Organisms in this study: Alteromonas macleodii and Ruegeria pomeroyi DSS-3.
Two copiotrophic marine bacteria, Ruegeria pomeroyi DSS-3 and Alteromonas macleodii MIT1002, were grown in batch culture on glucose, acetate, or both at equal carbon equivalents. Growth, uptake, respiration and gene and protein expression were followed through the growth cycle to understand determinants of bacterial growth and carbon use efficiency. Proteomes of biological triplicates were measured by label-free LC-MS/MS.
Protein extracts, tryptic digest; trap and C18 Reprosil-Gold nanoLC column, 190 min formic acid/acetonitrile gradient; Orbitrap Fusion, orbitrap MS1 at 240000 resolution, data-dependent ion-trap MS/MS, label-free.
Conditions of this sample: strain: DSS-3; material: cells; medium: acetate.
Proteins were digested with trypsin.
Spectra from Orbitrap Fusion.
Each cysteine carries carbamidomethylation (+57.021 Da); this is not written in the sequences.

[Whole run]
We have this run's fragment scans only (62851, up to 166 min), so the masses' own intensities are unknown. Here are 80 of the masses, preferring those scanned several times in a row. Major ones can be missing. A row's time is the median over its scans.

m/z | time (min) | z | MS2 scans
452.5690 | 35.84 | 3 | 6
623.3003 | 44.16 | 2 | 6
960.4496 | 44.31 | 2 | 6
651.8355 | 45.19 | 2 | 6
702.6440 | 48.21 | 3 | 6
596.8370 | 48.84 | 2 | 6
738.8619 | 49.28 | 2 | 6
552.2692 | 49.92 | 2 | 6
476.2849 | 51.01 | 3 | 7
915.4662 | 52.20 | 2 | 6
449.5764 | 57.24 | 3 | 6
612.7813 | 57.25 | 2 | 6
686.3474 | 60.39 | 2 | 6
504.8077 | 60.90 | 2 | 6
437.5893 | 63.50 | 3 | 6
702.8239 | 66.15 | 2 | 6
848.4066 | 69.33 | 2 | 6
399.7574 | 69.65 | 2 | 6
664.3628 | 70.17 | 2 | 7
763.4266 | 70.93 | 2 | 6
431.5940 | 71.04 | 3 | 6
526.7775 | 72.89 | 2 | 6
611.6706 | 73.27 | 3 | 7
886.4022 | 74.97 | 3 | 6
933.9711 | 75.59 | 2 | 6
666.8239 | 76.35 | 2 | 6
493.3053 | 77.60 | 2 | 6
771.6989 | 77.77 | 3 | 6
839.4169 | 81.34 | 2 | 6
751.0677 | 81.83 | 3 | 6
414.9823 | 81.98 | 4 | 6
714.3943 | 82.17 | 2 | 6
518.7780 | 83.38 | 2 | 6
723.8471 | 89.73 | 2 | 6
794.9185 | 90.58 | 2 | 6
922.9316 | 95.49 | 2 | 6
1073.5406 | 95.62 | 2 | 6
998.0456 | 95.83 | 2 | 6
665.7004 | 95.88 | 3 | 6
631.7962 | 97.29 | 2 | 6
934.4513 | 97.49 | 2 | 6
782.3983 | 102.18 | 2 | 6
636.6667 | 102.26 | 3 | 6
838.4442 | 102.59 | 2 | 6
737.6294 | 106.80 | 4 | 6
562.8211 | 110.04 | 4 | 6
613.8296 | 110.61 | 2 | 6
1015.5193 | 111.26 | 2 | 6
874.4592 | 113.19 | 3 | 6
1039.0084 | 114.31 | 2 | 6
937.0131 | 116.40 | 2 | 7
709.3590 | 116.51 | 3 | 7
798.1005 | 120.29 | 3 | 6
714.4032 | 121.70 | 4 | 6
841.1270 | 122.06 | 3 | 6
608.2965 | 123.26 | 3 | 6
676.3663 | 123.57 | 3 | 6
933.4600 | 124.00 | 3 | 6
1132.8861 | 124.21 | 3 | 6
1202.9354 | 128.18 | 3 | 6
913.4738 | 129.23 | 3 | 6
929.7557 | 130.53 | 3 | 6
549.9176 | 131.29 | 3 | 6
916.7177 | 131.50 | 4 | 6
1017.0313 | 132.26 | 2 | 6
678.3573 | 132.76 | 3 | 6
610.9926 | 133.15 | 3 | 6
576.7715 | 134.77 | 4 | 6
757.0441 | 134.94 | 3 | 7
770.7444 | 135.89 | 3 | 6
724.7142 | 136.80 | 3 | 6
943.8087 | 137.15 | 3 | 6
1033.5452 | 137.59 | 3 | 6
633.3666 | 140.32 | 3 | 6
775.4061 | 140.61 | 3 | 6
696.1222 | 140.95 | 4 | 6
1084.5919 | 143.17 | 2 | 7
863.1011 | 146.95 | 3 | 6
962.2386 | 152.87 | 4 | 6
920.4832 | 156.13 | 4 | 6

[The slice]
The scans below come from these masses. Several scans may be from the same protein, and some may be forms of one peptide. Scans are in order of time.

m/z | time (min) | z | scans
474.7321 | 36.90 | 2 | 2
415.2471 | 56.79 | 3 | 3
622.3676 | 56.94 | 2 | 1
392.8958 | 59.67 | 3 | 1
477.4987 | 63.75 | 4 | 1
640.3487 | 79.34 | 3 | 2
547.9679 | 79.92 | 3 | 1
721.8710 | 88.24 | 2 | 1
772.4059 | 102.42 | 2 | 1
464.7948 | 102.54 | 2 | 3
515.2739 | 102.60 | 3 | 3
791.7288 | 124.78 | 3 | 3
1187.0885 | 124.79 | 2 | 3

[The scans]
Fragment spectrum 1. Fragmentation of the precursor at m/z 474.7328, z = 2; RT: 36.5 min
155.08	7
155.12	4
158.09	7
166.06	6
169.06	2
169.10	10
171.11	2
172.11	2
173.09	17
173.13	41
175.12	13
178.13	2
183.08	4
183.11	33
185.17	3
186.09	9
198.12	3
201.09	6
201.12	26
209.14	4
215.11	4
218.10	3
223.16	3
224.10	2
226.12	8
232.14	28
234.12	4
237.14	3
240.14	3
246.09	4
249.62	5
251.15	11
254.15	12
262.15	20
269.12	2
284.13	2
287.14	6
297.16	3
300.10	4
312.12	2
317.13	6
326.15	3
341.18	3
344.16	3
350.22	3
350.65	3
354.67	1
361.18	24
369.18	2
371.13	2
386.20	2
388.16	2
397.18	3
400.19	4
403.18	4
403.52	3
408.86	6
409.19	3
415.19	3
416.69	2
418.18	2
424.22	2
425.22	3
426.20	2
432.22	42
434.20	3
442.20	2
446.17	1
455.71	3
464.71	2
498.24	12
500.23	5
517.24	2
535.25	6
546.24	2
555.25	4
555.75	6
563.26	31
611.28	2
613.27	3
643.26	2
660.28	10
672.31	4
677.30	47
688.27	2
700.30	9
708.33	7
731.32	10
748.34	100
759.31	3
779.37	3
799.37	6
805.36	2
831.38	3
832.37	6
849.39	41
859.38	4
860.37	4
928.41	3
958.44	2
Identified fragments:
| m/z | ion |
|---|---|
| 748.34 | y7+ |
| 677.30 | y6+ |
| 432.22 | y4+ |
| 173.13 | a2+ |
| 849.39 | y8+ |
| 183.11 | b2-H2O+ |
| 563.26 | y5+ |
| 232.14 | y2+ |
| 201.12 | b2+ |
| 361.18 | y3+ |
| 173.09 | int TA |
| 175.12 | y1+ |
| 254.15 | b3-H2O+ |
| 660.28 | y6-NH3+ |
| 731.32 | y7-NH3+ |
| 700.30 | b7-NH3+ |
| 186.09 | int AN |
| 158.09 | y1-NH3+ |
| 155.08 | int TA-H2O |
| 832.37 | y8-NH3+ |
| 317.13 | int ANM |
| 287.14 | int TAN |
| 201.09 | int AE |
| 246.09 | int NM |
| 215.11 | y2-NH3+ |
| 183.08 | int AE-H2O |
| 831.38 | y8-H2O+ |
| 344.16 | y3-NH3+ |
| 415.19 | y4-NH3+ |
| 218.10 | int NM-CO |
| 388.16 | int ANMA |
| 386.20 | b4+ |
| 269.12 | int TAN-H2O |
| 416.69 | y8-NH3++ |
| 369.18 | b4-NH3+ |
| 418.18 | int TANM |
| 517.24 | b5+ |
| 446.17 | int NMAE |
Assignment: VTANMAEGR
P(correct): 0.99
Protein: Signal recognition particle receptor FtsY (ftsY, Q5LTS4)
Apparently also in the isolation window: IHVIGTQHTGDSR (3+), giving b2+ 251.15, y2+ 262.15, b3+ 350.22, y4+ 434.20, y5+ 535.25, y6+ 672.31, y9+ 958.44

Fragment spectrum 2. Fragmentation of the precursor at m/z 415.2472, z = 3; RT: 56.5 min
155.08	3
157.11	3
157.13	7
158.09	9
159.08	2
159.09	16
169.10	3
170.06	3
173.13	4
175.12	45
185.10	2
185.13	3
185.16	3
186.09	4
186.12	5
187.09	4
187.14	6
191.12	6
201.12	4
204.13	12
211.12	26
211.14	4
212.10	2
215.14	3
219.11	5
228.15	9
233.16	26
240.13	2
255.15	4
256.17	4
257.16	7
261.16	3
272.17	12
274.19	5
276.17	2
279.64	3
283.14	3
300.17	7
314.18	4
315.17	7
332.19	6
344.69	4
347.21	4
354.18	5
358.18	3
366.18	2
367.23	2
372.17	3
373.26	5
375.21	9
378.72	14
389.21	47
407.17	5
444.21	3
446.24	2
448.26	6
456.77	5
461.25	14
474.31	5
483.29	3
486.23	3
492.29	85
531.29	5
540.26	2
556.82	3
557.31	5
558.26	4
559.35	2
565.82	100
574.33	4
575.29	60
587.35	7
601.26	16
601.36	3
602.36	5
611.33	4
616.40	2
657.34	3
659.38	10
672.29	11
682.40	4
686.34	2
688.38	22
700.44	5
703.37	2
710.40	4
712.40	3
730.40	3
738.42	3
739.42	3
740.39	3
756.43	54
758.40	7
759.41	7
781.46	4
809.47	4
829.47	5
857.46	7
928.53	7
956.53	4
Identified fragments:
| m/z | ion |
|---|---|
| 565.82 | y11++ |
| 492.29 | y10++ |
| 756.43 | y8+ |
| 175.12 | y1+ |
| 233.16 | a2+ |
| 378.72 | y8++ |
| 659.38 | y7+ |
| 375.21 | int FAR |
| 158.09 | y1-NH3+ |
| 228.15 | int AR |
| 257.16 | y2-NH3+ |
| 448.26 | y9-NH3++ |
| 191.12 | int FA-CO |
| 332.19 | b3+ |
| 274.19 | y2+ |
| 456.77 | y9++ |
| 557.31 | y11-NH3++ |
| 373.26 | y3+ |
| 219.11 | int FA |
| 602.36 | y6+ |
| 201.12 | int TV |
| 173.13 | int TV-CO |
| 186.09 | int GGA |
| 283.14 | int PGGA |
| 739.42 | y8-NH3+ |
| 556.82 | y11-H2O++ |
| 483.29 | y10-H2O++ |
| 261.16 | b2+ |
| 155.08 | int PG |
| 738.42 | y8-H2O+ |
| 157.11 | y1-H2O+ |
| 212.10 | int PGG |
Assignment: LFARPGGATVVR
P(correct): 0.99
Protein: Signal recognition particle receptor FtsY (ftsY, Q5LTS4)
Apparently also in the isolation window: AALWGQGK (2+), giving y2+ 204.13, b3+ 256.17, y4+ 389.21, y5+ 575.29, y6+ 688.38, y7+ 759.41

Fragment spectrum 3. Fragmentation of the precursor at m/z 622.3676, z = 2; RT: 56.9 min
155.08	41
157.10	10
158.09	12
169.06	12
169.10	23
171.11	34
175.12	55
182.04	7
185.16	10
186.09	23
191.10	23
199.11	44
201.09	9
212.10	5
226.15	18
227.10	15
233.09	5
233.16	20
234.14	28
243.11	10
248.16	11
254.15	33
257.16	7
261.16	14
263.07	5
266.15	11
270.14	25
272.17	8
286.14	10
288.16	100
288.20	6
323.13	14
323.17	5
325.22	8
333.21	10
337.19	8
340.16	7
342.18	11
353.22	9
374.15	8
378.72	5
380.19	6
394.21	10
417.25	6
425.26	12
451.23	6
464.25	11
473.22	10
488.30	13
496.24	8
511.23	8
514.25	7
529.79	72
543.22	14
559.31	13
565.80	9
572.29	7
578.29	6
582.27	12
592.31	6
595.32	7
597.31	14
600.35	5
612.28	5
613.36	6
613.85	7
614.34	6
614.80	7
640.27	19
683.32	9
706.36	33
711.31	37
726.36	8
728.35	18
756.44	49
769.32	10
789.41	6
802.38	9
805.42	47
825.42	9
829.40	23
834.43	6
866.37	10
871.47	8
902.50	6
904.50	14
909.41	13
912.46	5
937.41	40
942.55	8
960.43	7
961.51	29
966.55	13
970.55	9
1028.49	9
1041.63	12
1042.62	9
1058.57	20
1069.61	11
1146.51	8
The same neutral mass as scan 2, at another charge and at about the same time. Recurring here: scan 2's b2+, y1+, y8+ and y8++.
Identified fragments:
| m/z | ion |
|---|---|
| 175.12 | y1+ |
| 756.44 | y8+ |
| 233.16 | a2+ |
| 261.16 | b2+ |
| 966.55 | y10-NH3+ |
| 488.30 | b4+ |
| 158.09 | y1-NH3+ |
| 1069.61 | b11+ |
| 970.55 | b10+ |
| 942.55 | a10+ |
| 871.47 | b9+ |
| 613.85 | prec-NH3++ |
| 257.16 | y2-NH3+ |
| 613.36 | prec-H2O++ |
| 378.72 | y8++ |
Assignment: LFARPGGATVVR
P(correct): 0.90
Protein: Signal recognition particle receptor FtsY (ftsY, Q5LTS4)
Apparently also in the isolation window: ANPGVVNQMVSK (2+), giving b2+ 186.09, y2+ 234.14, y3+ 333.21, b4+ 340.16, y4+ 464.25, y6+ 706.36, y7+ 805.42, y9+ 961.51, y10+ 1058.57

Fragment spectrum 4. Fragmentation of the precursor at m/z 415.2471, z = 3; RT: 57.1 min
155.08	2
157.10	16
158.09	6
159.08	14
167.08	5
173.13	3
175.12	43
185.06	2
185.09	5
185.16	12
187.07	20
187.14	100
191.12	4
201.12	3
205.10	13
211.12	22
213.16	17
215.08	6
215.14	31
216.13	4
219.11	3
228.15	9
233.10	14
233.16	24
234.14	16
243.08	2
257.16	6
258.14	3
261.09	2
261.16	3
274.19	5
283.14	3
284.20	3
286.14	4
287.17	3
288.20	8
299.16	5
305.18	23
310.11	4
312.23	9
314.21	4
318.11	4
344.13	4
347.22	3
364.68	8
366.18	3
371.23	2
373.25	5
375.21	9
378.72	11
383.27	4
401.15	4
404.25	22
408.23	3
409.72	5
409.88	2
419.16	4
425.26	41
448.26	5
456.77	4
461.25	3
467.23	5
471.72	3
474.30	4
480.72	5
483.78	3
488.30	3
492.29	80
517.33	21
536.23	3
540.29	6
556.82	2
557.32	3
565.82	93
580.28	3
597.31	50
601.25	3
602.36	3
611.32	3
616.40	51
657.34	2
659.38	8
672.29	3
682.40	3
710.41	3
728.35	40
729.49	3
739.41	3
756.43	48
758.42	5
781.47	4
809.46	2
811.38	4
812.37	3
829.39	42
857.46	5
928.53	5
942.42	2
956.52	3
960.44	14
The same precursor as scan 2. Shared peaks include that scan's y3+, y6+, y7+, y8+, y8++, y9++, y10++ and y11++.
Identified fragments:
| m/z | ion |
|---|---|
| 565.82 | y11++ |
| 492.29 | y10++ |
| 756.43 | y8+ |
| 175.12 | y1+ |
| 233.16 | a2+ |
| 378.72 | y8++ |
| 375.21 | int FAR |
| 659.38 | y7+ |
| 257.16 | y2-NH3+ |
| 158.09 | y1-NH3+ |
| 448.26 | y9-NH3++ |
| 274.19 | y2+ |
| 373.25 | y3+ |
| 474.30 | y4+ |
| 456.77 | y9++ |
| 283.14 | int PGGA |
| 261.16 | b2+ |
| 602.36 | y6+ |
| 739.41 | y8-NH3+ |
| 557.32 | y11-H2O++ iso1 |
| 556.82 | y11-H2O++ |
| 371.23 | int ATVV |
Assignment: LFARPGGATVVR
P(correct): 0.99
Protein: Signal recognition particle receptor FtsY (ftsY, Q5LTS4)
Apparently also in the isolation window: VGEMTMGDHLR (3+), giving b2+ 157.10, b3+ 286.14, y2+ 288.20, y3+ 425.26, y4+ 540.29, y5+ 597.31, y6+ 728.35, y7+ 829.39, y8+ 960.44

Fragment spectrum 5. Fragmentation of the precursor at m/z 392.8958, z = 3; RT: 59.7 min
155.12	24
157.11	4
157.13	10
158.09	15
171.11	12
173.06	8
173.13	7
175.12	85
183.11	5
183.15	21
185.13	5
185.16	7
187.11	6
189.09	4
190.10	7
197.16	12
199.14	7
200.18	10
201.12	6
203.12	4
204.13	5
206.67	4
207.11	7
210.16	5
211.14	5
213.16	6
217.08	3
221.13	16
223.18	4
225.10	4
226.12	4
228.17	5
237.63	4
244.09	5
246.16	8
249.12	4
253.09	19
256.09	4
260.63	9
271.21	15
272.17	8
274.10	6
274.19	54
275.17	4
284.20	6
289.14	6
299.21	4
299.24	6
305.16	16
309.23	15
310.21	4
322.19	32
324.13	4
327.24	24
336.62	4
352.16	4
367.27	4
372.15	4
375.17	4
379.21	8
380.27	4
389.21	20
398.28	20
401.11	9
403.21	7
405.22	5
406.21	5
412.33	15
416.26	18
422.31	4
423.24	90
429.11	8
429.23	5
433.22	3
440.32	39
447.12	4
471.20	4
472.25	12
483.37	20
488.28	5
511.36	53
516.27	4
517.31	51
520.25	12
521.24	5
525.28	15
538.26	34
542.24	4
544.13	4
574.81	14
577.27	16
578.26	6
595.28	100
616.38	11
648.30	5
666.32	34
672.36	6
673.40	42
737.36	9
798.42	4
Identified fragments:
| m/z | ion |
|---|---|
| 595.28 | y5+ |
| 423.24 | y3+ |
| 175.12 | y1+ |
| 511.36 | b5+ |
| 440.32 | b4+ |
| 666.32 | y6+ |
| 538.26 | y4+ |
| 322.19 | y2+ |
| 327.24 | b3+ |
| 155.12 | b3-H2O++ |
| 483.37 | a5+ |
| 577.27 | y5-H2O+ |
| 221.13 | int TF-CO |
| 305.16 | y2-NH3+ |
| 158.09 | y1-NH3+ |
| 309.23 | b3-H2O+ |
| 520.25 | y4-H2O+ |
| 157.13 | int IA-CO |
| 200.18 | a2+ |
| 737.36 | y7+ |
| 260.63 | y4-H2O++ |
| 173.06 | int GD |
| 199.14 | int VV |
| 185.16 | int VI-CO |
| 289.14 | y5-H2O++ |
| 299.24 | a3+ |
| 284.20 | int VIA |
| 274.10 | int GDT |
| 213.16 | int VI |
| 406.21 | y3-NH3+ |
| 185.13 | int IA |
| 244.09 | int AGD |
| 405.22 | y3-H2O+ |
| 211.14 | b2-NH3+ |
| 228.17 | b2+ |
| 210.16 | b2-H2O+ |
| 203.12 | y3-H2O++ |
| 249.12 | int TF |
| 422.31 | b4-H2O+ |
| 310.21 | b3-NH3+ |
| 157.11 | y1-H2O+ |
| 189.09 | int DT-CO |
| 256.09 | int GDT-H2O |
| 217.08 | int DT |
Assignment: KVVIAAGDTFR
P(correct): 0.99
Protein: Signal recognition particle receptor FtsY (ftsY, Q5LTS4)
Apparently also in the isolation window: LGVTGLAR (2+), giving b2+ 171.11, y2+ 246.16, y4+ 416.26, y5+ 517.31, y6+ 616.38, y7+ 673.40

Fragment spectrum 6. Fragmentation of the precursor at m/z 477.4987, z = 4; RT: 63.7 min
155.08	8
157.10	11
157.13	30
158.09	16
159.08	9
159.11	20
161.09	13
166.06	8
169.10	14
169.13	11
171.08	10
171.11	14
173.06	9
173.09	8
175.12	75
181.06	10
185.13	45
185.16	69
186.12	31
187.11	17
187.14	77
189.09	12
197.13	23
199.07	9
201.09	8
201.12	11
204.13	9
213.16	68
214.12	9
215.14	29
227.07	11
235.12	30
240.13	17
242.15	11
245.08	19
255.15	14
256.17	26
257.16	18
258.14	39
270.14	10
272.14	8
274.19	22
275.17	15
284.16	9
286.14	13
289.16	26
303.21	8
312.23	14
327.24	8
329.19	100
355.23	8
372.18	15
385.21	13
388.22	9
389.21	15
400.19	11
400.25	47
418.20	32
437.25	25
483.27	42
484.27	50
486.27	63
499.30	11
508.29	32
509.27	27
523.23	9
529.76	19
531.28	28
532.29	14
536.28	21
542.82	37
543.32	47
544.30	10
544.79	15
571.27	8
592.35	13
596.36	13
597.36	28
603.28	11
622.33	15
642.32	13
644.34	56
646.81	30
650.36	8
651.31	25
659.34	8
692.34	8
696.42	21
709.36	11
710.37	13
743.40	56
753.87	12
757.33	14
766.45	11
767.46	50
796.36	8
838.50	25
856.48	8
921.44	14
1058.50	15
Identified fragments:
| m/z | ion |
|---|---|
| 484.27 | b5-H2O+ |
| 258.14 | y2-NH3+ |
| 646.81 | y12++ |
| 597.36 | b6-H2O+ |
| 651.31 | y5+ |
| 536.28 | y4+ |
| 159.11 | a2+ |
| 529.76 | y10++ |
| 257.16 | y2-H2O+ |
| 187.11 | b2+ |
| 1058.50 | y10+ |
| 275.17 | y2+ |
| 389.21 | y3+ |
| 921.44 | y9+ |
| 169.10 | b2-H2O+ |
| 753.87 | y14++ |
| 270.14 | b3-H2O+ |
Assignment: VSTLTLPHHGAAADFNQK
P(correct): 0.99
Protein: Metallo-beta-lactamase domain-containing protein (SPO1237, Q5LU21)
Apparently also in the isolation window: VLVLSDPGR (2+), giving y1+ 175.12, b2+ 213.16, b3+ 312.23, y3+ 329.19, y6+ 644.34, y7+ 743.40, y8+ 856.48

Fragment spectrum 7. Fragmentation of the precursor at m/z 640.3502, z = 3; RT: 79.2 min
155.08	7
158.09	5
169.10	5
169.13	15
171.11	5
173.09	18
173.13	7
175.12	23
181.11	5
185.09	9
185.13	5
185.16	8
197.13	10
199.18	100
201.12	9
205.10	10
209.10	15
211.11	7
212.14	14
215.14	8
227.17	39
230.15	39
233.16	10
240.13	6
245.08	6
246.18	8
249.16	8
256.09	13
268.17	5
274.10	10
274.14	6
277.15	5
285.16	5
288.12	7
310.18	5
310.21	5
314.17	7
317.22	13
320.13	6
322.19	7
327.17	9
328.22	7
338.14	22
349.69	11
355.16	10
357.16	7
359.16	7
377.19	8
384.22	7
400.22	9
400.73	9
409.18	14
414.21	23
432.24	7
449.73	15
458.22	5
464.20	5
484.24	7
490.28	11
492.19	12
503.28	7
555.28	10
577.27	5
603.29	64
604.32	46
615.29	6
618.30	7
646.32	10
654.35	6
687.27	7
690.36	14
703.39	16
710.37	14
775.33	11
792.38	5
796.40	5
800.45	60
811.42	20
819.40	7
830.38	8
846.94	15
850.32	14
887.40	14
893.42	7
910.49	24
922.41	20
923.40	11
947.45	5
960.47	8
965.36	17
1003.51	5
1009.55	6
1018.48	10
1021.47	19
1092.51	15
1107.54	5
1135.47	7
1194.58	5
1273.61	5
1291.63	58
Identified fragments:
| m/z | ion |
|---|---|
| 199.18 | a2+ |
| 800.45 | y8+ |
| 1291.63 | y12+ |
| 227.17 | b2+ |
| 703.39 | y7+ |
| 846.94 | y16++ |
| 710.37 | y13++ |
| 317.22 | y3+ |
| 492.19 | int PSFC |
| 555.28 | int PVTADA |
| 646.32 | y12++ |
| 400.73 | y8++ |
| 246.18 | y2+ |
| 960.47 | y9+ |
| 432.24 | y4+ |
| 359.16 | int TADA |
| 288.12 | int TAD |
| 484.24 | int PVTAD |
| 503.28 | y5+ |
| 328.22 | b3+ |
| 357.16 | int CPV |
| 274.14 | int TAT |
| 310.21 | b3-H2O+ |
| 1273.61 | y12-H2O+ |
| 1107.54 | y10+ |
| 796.40 | y15++ |
| 1194.58 | y11+ |
Assignment: LLTATKPSFCPVTADAVK
P(correct): 0.99
Protein: Metallo-beta-lactamase domain-containing protein (SPO1237, Q5LU21)

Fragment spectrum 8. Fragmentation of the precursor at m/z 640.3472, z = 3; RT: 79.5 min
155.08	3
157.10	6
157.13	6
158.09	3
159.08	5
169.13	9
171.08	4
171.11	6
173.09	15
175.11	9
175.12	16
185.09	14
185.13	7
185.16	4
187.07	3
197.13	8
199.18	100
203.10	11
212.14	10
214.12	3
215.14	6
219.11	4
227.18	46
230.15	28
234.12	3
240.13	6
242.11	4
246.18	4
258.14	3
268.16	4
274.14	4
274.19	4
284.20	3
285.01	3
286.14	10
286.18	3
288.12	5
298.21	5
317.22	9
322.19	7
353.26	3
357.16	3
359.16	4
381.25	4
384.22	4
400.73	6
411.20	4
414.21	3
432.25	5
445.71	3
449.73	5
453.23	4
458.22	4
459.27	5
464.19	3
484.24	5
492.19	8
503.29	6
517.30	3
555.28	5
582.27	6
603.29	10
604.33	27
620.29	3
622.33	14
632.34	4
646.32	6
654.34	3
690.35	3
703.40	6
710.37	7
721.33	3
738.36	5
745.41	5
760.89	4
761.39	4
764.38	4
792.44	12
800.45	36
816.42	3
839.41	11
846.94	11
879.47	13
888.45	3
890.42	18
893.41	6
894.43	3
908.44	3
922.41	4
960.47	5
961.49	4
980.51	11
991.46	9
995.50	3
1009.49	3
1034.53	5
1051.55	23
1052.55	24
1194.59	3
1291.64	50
Same precursor as scan 7 and at about the same time. The peaks in common include that scan's y8+, y8++, y9+, y11+, y12+, y12++, y13++ and y16++.
Identified fragments:
| m/z | ion |
|---|---|
| 199.18 | a2+ |
| 1291.64 | y12+ |
| 227.18 | b2+ |
| 800.45 | y8+ |
| 604.33 | y6+ |
| 846.94 | y16++ |
| 286.14 | int DAV |
| 317.22 | y3+ |
| 492.19 | int PSFC |
| 710.37 | y13++ |
| 646.32 | y12++ |
| 703.40 | y7+ |
| 503.29 | y5+ |
| 400.73 | y8++ |
| 960.47 | y9+ |
| 432.25 | y4+ |
| 288.12 | int TAD |
| 555.28 | int PVTADA |
| 484.24 | int PVTAD |
| 246.18 | y2+ |
| 268.16 | int LTA-H2O |
| 761.39 | y14++ iso1 |
| 381.25 | b4-H2O+ |
| 760.89 | y14++ |
| 274.14 | int TAT |
| 359.16 | int TADA |
| 357.16 | int CPV |
| 1194.59 | y11+ |
| 286.18 | int LTA |
Assignment: LLTATKPSFCPVTADAVK
P(correct): 0.98
Protein: Metallo-beta-lactamase domain-containing protein (SPO1237, Q5LU21)
Apparently also in the isolation window: ILATSGIYLNGR (2+), giving y1+ 175.12, b3+ 298.21, y4+ 459.27, y5+ 622.33, y8+ 879.47, y9+ 980.51, y10+ 1051.55

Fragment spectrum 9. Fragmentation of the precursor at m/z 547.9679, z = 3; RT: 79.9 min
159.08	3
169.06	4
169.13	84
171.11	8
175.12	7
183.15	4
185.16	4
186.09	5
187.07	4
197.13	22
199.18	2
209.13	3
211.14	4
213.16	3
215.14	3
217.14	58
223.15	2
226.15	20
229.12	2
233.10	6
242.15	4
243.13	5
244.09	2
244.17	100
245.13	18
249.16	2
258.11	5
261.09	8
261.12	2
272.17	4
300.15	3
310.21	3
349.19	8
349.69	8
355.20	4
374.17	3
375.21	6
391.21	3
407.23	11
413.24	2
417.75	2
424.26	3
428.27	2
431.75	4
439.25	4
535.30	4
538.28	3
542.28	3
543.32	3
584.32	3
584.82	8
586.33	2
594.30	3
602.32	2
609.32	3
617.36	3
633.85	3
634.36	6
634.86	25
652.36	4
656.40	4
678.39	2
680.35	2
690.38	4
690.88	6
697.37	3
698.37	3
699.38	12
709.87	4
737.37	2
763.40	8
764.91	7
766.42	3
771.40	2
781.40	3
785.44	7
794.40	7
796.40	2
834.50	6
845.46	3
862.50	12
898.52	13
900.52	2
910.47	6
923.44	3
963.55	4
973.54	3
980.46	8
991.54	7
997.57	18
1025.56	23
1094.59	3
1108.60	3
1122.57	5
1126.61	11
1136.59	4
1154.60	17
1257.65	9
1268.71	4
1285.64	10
Identified fragments:
| m/z | ion |
|---|---|
| 244.17 | y2+ |
| 217.14 | a2+ |
| 634.86 | y11++ |
| 226.15 | y2-H2O+ |
| 245.13 | b2+ |
| 699.38 | y12++ |
| 407.23 | y3+ |
| 764.91 | y13++ |
| 690.88 | y12-H2O++ iso1 |
| 1122.57 | b10+ |
| 690.38 | y12-H2O++ |
| 652.36 | int PVARPM |
| 1268.71 | y11+ |
| 617.36 | y5+ |
| 845.46 | y7+ |
| 374.17 | b3+ |
| 1094.59 | a10+ |
| 424.26 | int PVAR |
| 586.33 | y10++ |
Assignment: IMEPVARPMPLYPK
P(correct): 0.99
Protein: Signal recognition particle receptor FtsY (ftsY, Q5LTS4)

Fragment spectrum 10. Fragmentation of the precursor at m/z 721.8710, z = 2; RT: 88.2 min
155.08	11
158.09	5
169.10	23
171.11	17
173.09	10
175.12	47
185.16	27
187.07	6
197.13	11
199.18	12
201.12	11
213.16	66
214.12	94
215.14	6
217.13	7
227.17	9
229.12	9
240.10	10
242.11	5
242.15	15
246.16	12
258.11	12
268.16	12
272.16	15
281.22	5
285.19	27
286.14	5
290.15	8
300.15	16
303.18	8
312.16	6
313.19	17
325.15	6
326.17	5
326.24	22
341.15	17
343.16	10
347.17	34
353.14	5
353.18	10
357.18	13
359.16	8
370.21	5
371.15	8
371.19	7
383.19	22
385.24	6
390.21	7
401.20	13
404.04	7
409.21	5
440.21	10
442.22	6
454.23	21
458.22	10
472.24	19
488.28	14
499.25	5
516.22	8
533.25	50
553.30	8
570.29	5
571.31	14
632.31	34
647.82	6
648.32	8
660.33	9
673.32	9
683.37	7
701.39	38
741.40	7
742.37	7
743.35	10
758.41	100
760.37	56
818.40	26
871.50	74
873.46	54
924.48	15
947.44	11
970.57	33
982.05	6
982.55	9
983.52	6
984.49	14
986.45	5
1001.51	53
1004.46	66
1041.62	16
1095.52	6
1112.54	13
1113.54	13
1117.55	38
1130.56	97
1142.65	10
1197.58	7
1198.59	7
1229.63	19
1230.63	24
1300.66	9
Identified fragments:
| m/z | ion |
|---|---|
| 1130.56 | y9+ |
| 214.12 | b3+ |
| 760.37 | y6+ |
| 873.46 | y7+ |
| 1001.51 | y8+ |
| 533.25 | y4+ |
| 175.12 | y1+ |
| 632.31 | y5+ |
| 347.17 | y3+ |
| 285.19 | a4+ |
| 1230.63 | y10+ iso1 |
| 1229.63 | y10+ |
| 313.19 | b4+ |
| 242.15 | int AAV |
| 984.49 | y8-NH3+ |
| 1113.54 | y9-NH3+ |
| 1112.54 | y9-H2O+ |
| 357.18 | int VEQ |
| 743.35 | y6-NH3+ |
| 353.18 | int EQL-H2O |
| 1300.66 | y11+ |
| 516.22 | y4-NH3+ |
| 290.15 | y2+ |
| 683.37 | b7+ |
| 371.19 | int EQL |
| 158.09 | y1-NH3+ |
| 570.29 | b6+ |
| 370.21 | int QLQ |
| 499.25 | int EQLQ |
Assignment: AAAVEQLQVWGDR
P(correct): 0.99
Protein: Signal recognition particle receptor FtsY (ftsY, Q5LTS4)
Apparently also in the isolation window: ADITAVIGPTISQR (2+), giving b2+ 187.07, b3+ 300.15, y2+ 303.18, y3+ 390.21, b4+ 401.20, b5+ 472.24, b6+ 571.31, y6+ 701.39, y7+ 758.41, y8+ 871.50, y9+ 970.57, y11+ 1142.65

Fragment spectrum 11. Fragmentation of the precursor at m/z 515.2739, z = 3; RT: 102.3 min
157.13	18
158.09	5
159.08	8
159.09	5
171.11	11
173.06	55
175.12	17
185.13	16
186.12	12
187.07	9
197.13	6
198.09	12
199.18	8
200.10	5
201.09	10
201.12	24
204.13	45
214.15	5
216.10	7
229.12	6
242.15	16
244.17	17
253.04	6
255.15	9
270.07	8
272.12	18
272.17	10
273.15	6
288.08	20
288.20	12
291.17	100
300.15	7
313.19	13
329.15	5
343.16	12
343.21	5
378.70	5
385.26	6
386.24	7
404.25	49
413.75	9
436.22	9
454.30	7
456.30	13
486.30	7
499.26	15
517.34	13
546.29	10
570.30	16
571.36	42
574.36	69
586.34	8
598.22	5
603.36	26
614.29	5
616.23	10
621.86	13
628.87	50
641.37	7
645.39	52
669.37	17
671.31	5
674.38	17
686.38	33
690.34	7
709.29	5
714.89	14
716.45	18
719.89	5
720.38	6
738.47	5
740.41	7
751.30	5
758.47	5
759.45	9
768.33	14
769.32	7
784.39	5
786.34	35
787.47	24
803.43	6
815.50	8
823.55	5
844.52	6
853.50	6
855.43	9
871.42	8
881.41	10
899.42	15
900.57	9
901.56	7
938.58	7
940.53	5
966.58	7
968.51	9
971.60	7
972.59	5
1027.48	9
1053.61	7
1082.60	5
Identified fragments:
| m/z | ion |
|---|---|
| 291.17 | y3+ |
| 574.36 | y6+ |
| 173.06 | b2+ |
| 645.39 | y7+ |
| 628.87 | y13++ |
| 404.25 | y4+ |
| 204.13 | y2+ |
| 571.36 | y12++ |
| 786.34 | b8+ |
| 686.38 | y14++ |
| 201.12 | int LS |
| 288.08 | b3+ |
| 157.13 | int LA-CO |
| 242.15 | int GLA |
| 185.13 | int LA |
| 899.42 | b9+ |
| 768.33 | b8-H2O+ |
| 714.89 | y15++ |
| 517.34 | y5+ |
| 186.12 | y2-H2O+ |
| 171.11 | int LG |
| 881.41 | b9-H2O+ |
| 616.23 | b6+ |
| 1027.48 | b11+ |
| 871.42 | a9+ |
| 270.07 | b3-H2O+ |
| 815.50 | y9+ |
| 386.24 | y4-H2O+ |
| 769.32 | b8-NH3+ |
| 598.22 | b6-H2O+ |
| 758.47 | y8+ |
Assignment: DGDDGRLGLAGLLSGK
P(correct): 0.99
Protein: MSP domain-containing protein (SPO1512, Q5LTA2)

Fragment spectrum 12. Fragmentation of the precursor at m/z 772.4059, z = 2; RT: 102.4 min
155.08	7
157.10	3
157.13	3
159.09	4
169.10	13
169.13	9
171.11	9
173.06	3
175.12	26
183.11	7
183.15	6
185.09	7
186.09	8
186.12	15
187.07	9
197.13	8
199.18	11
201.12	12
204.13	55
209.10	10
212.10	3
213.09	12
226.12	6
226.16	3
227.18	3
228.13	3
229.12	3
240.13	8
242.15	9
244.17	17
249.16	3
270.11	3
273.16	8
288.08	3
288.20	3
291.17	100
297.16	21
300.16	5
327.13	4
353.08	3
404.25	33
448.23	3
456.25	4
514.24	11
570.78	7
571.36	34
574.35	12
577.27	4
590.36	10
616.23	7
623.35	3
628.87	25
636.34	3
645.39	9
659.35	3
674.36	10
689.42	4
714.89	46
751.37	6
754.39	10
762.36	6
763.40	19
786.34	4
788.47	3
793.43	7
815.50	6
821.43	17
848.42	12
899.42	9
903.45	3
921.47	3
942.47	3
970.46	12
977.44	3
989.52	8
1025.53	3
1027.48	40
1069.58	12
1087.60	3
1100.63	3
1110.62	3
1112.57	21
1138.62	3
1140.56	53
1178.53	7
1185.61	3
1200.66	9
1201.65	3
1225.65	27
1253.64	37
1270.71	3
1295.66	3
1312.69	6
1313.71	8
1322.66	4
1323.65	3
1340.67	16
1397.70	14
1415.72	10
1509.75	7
The same neutral mass as scan 11, at another charge and at about the same time. Shared peaks include scan 11's y3+, y4+, y6+, y7+, y9+, y12++, y13++ and y15++.
Identified fragments:
| m/z | ion |
|---|---|
| 291.17 | y3+ |
| 204.13 | y2+ |
| 1140.56 | b12+ |
| 714.89 | y15++ |
| 1027.48 | b11+ |
| 1253.64 | b13+ |
| 571.36 | y12++ |
| 404.25 | y4+ |
| 1225.65 | a13+ |
| 628.87 | y13++ |
| 1112.57 | a12+ |
| 763.40 | prec-H2O++ |
| 1340.67 | b14+ |
| 186.12 | y2-H2O+ |
| 1397.70 | b15+ |
| 970.46 | b10+ |
| 574.35 | y6+ |
| 201.12 | int LS |
| 514.24 | b11++ |
| 199.18 | int LL-CO |
| 171.11 | int LG |
| 899.42 | b9+ |
| 242.15 | int GLA |
| 645.39 | y7+ |
| 273.16 | y3-H2O+ |
| 616.23 | b6+ |
| 183.11 | int LS-H2O |
| 570.78 | b12++ |
| 1312.69 | a14+ |
| 815.50 | y9+ |
| 786.34 | b8+ |
| 1322.66 | b14-H2O+ |
| 173.06 | b2+ |
| 227.18 | int LL |
| 288.08 | b3+ |
| 1323.65 | b14-NH3+ |
Assignment: DGDDGRLGLAGLLSGK
P(correct): 0.99
Protein: MSP domain-containing protein (SPO1512, Q5LTA2)

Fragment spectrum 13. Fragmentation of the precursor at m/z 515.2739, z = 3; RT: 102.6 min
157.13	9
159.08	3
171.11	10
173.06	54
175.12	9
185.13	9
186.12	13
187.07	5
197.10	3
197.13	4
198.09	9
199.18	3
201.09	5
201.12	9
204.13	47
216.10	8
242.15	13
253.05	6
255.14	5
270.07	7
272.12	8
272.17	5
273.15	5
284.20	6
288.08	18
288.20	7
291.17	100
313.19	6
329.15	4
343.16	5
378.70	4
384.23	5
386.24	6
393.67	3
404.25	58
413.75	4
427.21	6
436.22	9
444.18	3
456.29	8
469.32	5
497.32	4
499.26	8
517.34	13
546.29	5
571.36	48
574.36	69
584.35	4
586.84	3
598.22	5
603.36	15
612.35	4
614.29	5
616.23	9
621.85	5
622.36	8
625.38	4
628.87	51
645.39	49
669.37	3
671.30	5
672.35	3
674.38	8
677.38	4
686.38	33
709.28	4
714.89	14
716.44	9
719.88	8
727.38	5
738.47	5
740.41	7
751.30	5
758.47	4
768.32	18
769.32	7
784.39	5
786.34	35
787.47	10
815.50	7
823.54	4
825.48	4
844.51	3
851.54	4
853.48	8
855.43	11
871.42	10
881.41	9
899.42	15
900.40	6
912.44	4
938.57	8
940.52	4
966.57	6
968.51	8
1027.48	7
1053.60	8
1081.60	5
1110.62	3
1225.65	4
Same precursor as scan 11 and at about the same time. The peaks in common include that scan's y6+, y7+, y8+, y9+, y12++, y13++, y14++ and y15++.
Identified fragments:
| m/z | ion |
|---|---|
| 291.17 | y3+ |
| 574.36 | y6+ |
| 404.25 | y4+ |
| 173.06 | b2+ |
| 628.87 | y13++ |
| 645.39 | y7+ |
| 571.36 | y12++ |
| 204.13 | y2+ |
| 786.34 | b8+ |
| 686.38 | y14++ |
| 768.32 | b8-H2O+ |
| 288.08 | b3+ |
| 899.42 | b9+ |
| 714.89 | y15++ |
| 517.34 | y5+ |
| 242.15 | int GLA |
| 186.12 | y2-H2O+ |
| 871.42 | a9+ |
| 171.11 | int LG |
| 881.41 | b9-H2O+ |
| 185.13 | int LA |
| 201.12 | int LS |
| 616.23 | b6+ |
| 157.13 | int LA-CO |
| 1027.48 | b11+ |
| 769.32 | b8-NH3+ |
| 270.07 | b3-H2O+ |
| 815.50 | y9+ |
| 386.24 | y4-H2O+ |
| 284.20 | int LGL |
| 273.15 | y3-H2O+ |
| 384.23 | int GRLG |
| 598.22 | b6-H2O+ |
| 677.38 | y14-H2O++ |
| 758.47 | y8+ |
| 444.18 | int DDGR |
| 393.67 | b8++ |
Assignment: DGDDGRLGLAGLLSGK
P(correct): 0.99
Protein: MSP domain-containing protein (SPO1512, Q5LTA2)

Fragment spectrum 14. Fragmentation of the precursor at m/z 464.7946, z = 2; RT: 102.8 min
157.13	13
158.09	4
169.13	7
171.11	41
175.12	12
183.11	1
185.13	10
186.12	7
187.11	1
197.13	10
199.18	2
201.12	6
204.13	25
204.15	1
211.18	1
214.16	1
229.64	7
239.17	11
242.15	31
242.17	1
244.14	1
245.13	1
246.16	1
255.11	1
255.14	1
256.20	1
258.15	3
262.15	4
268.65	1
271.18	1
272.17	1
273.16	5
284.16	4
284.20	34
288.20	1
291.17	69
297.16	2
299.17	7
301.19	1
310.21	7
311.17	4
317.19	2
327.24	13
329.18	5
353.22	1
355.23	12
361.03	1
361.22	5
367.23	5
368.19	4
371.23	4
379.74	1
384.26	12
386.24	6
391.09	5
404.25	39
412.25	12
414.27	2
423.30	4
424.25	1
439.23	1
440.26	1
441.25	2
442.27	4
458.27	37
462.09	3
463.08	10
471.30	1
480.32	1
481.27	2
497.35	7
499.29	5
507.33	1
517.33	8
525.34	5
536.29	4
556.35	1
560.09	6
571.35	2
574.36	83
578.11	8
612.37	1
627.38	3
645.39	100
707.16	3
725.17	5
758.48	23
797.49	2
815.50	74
Relative to scan 12, this peptide measures about 615.22 Da lighter. Recurring here: that scan's y2+, y3+, y4+, y6+, y7+ and y9+. Moved by the same mass: that scan's b8+ to 171.11 (b2+ here), b9+ to 284.20 (b3+ here), b10+ to 355.23 (b4+ here), b11+ to 412.25 (b5+ here), b12+ to 525.34 (b6+ here).
Identified fragments:
| m/z | ion |
|---|---|
| 645.39 | y7+ |
| 574.36 | y6+ |
| 815.50 | y9+ |
| 291.17 | y3+ |
| 171.11 | b2+ |
| 404.25 | y4+ |
| 284.20 | b3+ |
| 242.15 | int GLA |
| 204.13 | y2+ |
| 758.48 | y8+ |
| 157.13 | int LA-CO |
| 327.24 | a4+ |
| 355.23 | b4+ |
| 412.25 | b5+ |
| 384.26 | a5+ |
| 185.13 | int LA |
| 517.33 | y5+ |
| 497.35 | a6+ |
| 299.17 | int GLAG |
| 186.12 | y2-H2O+ |
| 201.12 | int LS |
| 386.24 | y4-H2O+ |
| 525.34 | b6+ |
| 273.16 | y3-H2O+ |
| 371.23 | y8-NH3++ |
| 258.15 | int LSG |
| 627.38 | y7-H2O+ |
| 797.49 | y9-H2O+ |
| 183.11 | int LS-H2O |
| 556.35 | y6-H2O+ |
| 256.20 | a3+ |
| 507.33 | b6-H2O+ |
| 379.74 | y8++ |
| 187.11 | y2-NH3+ |
Assignment: LGLAGLLSGK
P(correct): 0.99
Protein: MSP domain-containing protein (SPO1512, Q5LTA2)

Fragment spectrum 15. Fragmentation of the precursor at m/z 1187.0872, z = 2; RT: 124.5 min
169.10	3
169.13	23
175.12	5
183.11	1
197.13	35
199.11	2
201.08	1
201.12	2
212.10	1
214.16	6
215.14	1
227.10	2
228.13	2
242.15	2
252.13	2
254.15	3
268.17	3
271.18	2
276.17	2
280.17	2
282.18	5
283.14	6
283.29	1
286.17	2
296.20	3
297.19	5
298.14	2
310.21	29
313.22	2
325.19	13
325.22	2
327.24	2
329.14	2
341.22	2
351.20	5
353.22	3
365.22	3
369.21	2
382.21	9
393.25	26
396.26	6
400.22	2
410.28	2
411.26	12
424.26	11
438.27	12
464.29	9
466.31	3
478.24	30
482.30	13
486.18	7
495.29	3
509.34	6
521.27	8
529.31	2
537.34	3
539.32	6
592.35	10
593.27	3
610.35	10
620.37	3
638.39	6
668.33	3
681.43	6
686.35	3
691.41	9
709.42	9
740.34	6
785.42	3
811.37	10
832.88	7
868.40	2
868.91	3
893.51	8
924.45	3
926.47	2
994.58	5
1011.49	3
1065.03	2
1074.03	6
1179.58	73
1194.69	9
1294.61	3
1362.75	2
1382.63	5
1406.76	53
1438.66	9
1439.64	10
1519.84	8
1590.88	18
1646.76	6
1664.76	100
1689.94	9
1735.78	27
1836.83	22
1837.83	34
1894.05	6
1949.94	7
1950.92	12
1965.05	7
Identified fragments:
| m/z | ion |
|---|---|
| 1664.76 | y16+ |
| 1179.58 | y11+ |
| 197.13 | int VP |
| 1837.83 | y18+ iso1 |
| 478.24 | y4+ |
| 310.21 | int PVL |
| 1735.78 | y17+ |
| 169.13 | int VP-CO |
| 1836.83 | y18+ |
| 325.19 | b4+ |
| 411.26 | int PVLT |
| 424.26 | b5+ |
| 811.37 | y7+ |
| 1438.66 | y14+ |
| 691.41 | b8-H2O+ |
| 709.42 | b8+ |
| 832.88 | y16++ |
| 1949.94 | y19+ |
| 486.18 | int PEGSD |
| 638.39 | b7+ |
| 1646.76 | y16-H2O+ |
| 396.26 | a5+ |
| 740.34 | y6+ |
| 681.43 | a8+ |
| 509.34 | a6+ |
| 297.19 | a4+ |
| 175.12 | y1+ |
| 268.17 | int LTA-H2O |
| 169.10 | int AP |
| 868.91 | y17++ iso1 |
| 593.27 | y5+ |
| 620.37 | b7-H2O+ |
| 1294.61 | y12+ |
| 537.34 | b6+ |
| 296.20 | int VPV |
| 254.15 | int GVP |
| 353.22 | int GVPV |
| 1011.49 | y9+ |
| 924.45 | y8+ |
| 868.40 | y17++ |
| 369.21 | int PASL |
| 199.11 | int PE-CO |
| 228.13 | b3+ |
| 286.17 | int LTA |
| 227.10 | int PE |
| 298.14 | int APE |
| 276.17 | y2+ |
| 201.12 | int SL |
| 215.14 | int LT |
| 183.11 | int SL-H2O |
Assignment: AGVPVLTAPEGSDPASLAFDAMTR
P(correct): 0.99
Protein: Signal recognition particle receptor FtsY (ftsY, Q5LTS4)

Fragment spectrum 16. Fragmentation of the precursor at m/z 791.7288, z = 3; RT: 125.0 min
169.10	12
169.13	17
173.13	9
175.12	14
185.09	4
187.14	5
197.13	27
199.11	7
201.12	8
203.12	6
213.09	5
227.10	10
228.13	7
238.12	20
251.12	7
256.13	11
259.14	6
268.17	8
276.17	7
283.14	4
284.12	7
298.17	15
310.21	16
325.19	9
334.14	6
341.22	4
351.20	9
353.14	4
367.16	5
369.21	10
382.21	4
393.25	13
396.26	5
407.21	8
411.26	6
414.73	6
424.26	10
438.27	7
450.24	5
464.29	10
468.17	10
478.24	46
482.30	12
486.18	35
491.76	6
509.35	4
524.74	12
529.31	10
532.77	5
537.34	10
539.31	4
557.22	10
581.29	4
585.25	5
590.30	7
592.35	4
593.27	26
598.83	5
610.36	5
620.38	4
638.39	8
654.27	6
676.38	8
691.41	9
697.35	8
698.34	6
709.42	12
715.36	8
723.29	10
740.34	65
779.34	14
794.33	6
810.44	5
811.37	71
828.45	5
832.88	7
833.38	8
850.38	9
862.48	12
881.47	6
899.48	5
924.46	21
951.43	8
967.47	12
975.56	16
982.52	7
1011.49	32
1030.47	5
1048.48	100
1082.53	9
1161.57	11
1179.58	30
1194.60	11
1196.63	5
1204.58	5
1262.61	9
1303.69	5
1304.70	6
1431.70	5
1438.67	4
Same neutral mass as scan 15, in a different charge state. Shared peaks include scan 15's y5+, y6+, y7+, y8+, y9+, y11+, y14+ and y16++.
Identified fragments:
| m/z | ion |
|---|---|
| 811.37 | y7+ |
| 740.34 | y6+ |
| 478.24 | y4+ |
| 486.18 | int PEGSD |
| 1011.49 | y9+ |
| 1179.58 | y11+ |
| 593.27 | y5+ |
| 924.46 | y8+ |
| 238.12 | int PAS-H2O |
| 310.21 | int PVL |
| 175.12 | y1+ |
| 709.42 | b8+ |
| 482.30 | int PVLTA |
| 1161.57 | y11-H2O+ |
| 1194.60 | b13+ |
| 256.13 | int PAS |
| 537.34 | b6+ |
| 424.26 | b5+ |
| 369.21 | int PASL |
| 691.41 | b8-H2O+ |
| 325.19 | b4+ |
| 1082.53 | y10+ |
| 833.38 | y16++ iso1 |
| 638.39 | b7+ |
| 407.21 | y3+ |
| 284.12 | int PEG |
| 832.88 | y16++ |
| 228.13 | b3+ |
| 276.17 | y2+ |
| 590.30 | y11++ |
| 411.26 | int PVLT |
| 259.14 | y2-NH3+ |
| 334.14 | int AFD |
| 532.77 | y10-H2O++ |
| 1431.70 | b16-H2O+ |
| 396.26 | a5+ |
| 581.29 | y11-H2O++ |
| 620.38 | b7-H2O+ |
| 509.35 | a6+ |
| 1438.67 | y14+ |
Assignment: AGVPVLTAPEGSDPASLAFDAMTR
P(correct): 0.99
Protein: Signal recognition particle receptor FtsY (ftsY, Q5LTS4)
Apparently also in the isolation window: QTATEALLATLTLPTAGCTQSAR (3+), giving b7+ 715.36, y7+ 779.34, b8+ 828.45, y8+ 850.38, b9+ 899.48, y9+ 951.43, y10+ 1048.48, y12+ 1262.61

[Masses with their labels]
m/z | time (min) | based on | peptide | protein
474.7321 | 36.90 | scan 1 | VTANMAEGR | ftsY
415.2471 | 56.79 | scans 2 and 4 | LFARPGGATVVR | ftsY
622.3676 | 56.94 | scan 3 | LFARPGGATVVR | ftsY
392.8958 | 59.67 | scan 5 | KVVIAAGDTFR | ftsY
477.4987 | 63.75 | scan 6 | VSTLTLPHHGAAADFNQK | Metallo-beta-lactamase domain-containing protein (Q5LU21)
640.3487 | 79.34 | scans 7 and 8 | LLTATKPSFCPVTADAVK | Metallo-beta-lactamase domain-containing protein (Q5LU21)
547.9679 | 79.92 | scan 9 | IMEPVARPMPLYPK | ftsY
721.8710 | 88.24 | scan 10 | AAAVEQLQVWGDR | ftsY
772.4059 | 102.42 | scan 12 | DGDDGRLGLAGLLSGK | MSP domain-containing protein (Q5LTA2)
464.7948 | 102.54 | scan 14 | LGLAGLLSGK | MSP domain-containing protein (Q5LTA2)
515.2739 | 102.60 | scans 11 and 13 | DGDDGRLGLAGLLSGK | MSP domain-containing protein (Q5LTA2)
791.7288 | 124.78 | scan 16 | AGVPVLTAPEGSDPASLAFDAMTR | ftsY
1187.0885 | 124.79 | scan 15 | AGVPVLTAPEGSDPASLAFDAMTR | ftsY

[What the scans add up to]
- Scans 1, 2, 3, 4, 5, 9, 10, 15 and 16: 6 peptides of Signal recognition particle receptor FtsY (ftsY, Q5LTS4). These scans cover residues 102-113, 141-149, 170-183 and 215-262 of its 390 residues.
- Scans 6, 7 and 8: 2 peptides of Metallo-beta-lactamase domain-containing protein (SPO1237, Q5LU21). These scans cover residues 361-396 of its 436 residues.
- Scans 11, 12, 13 and 14: 2 peptides of MSP domain-containing protein (SPO1512, Q5LTA2). These scans cover residues 22-37 of its 148 residues.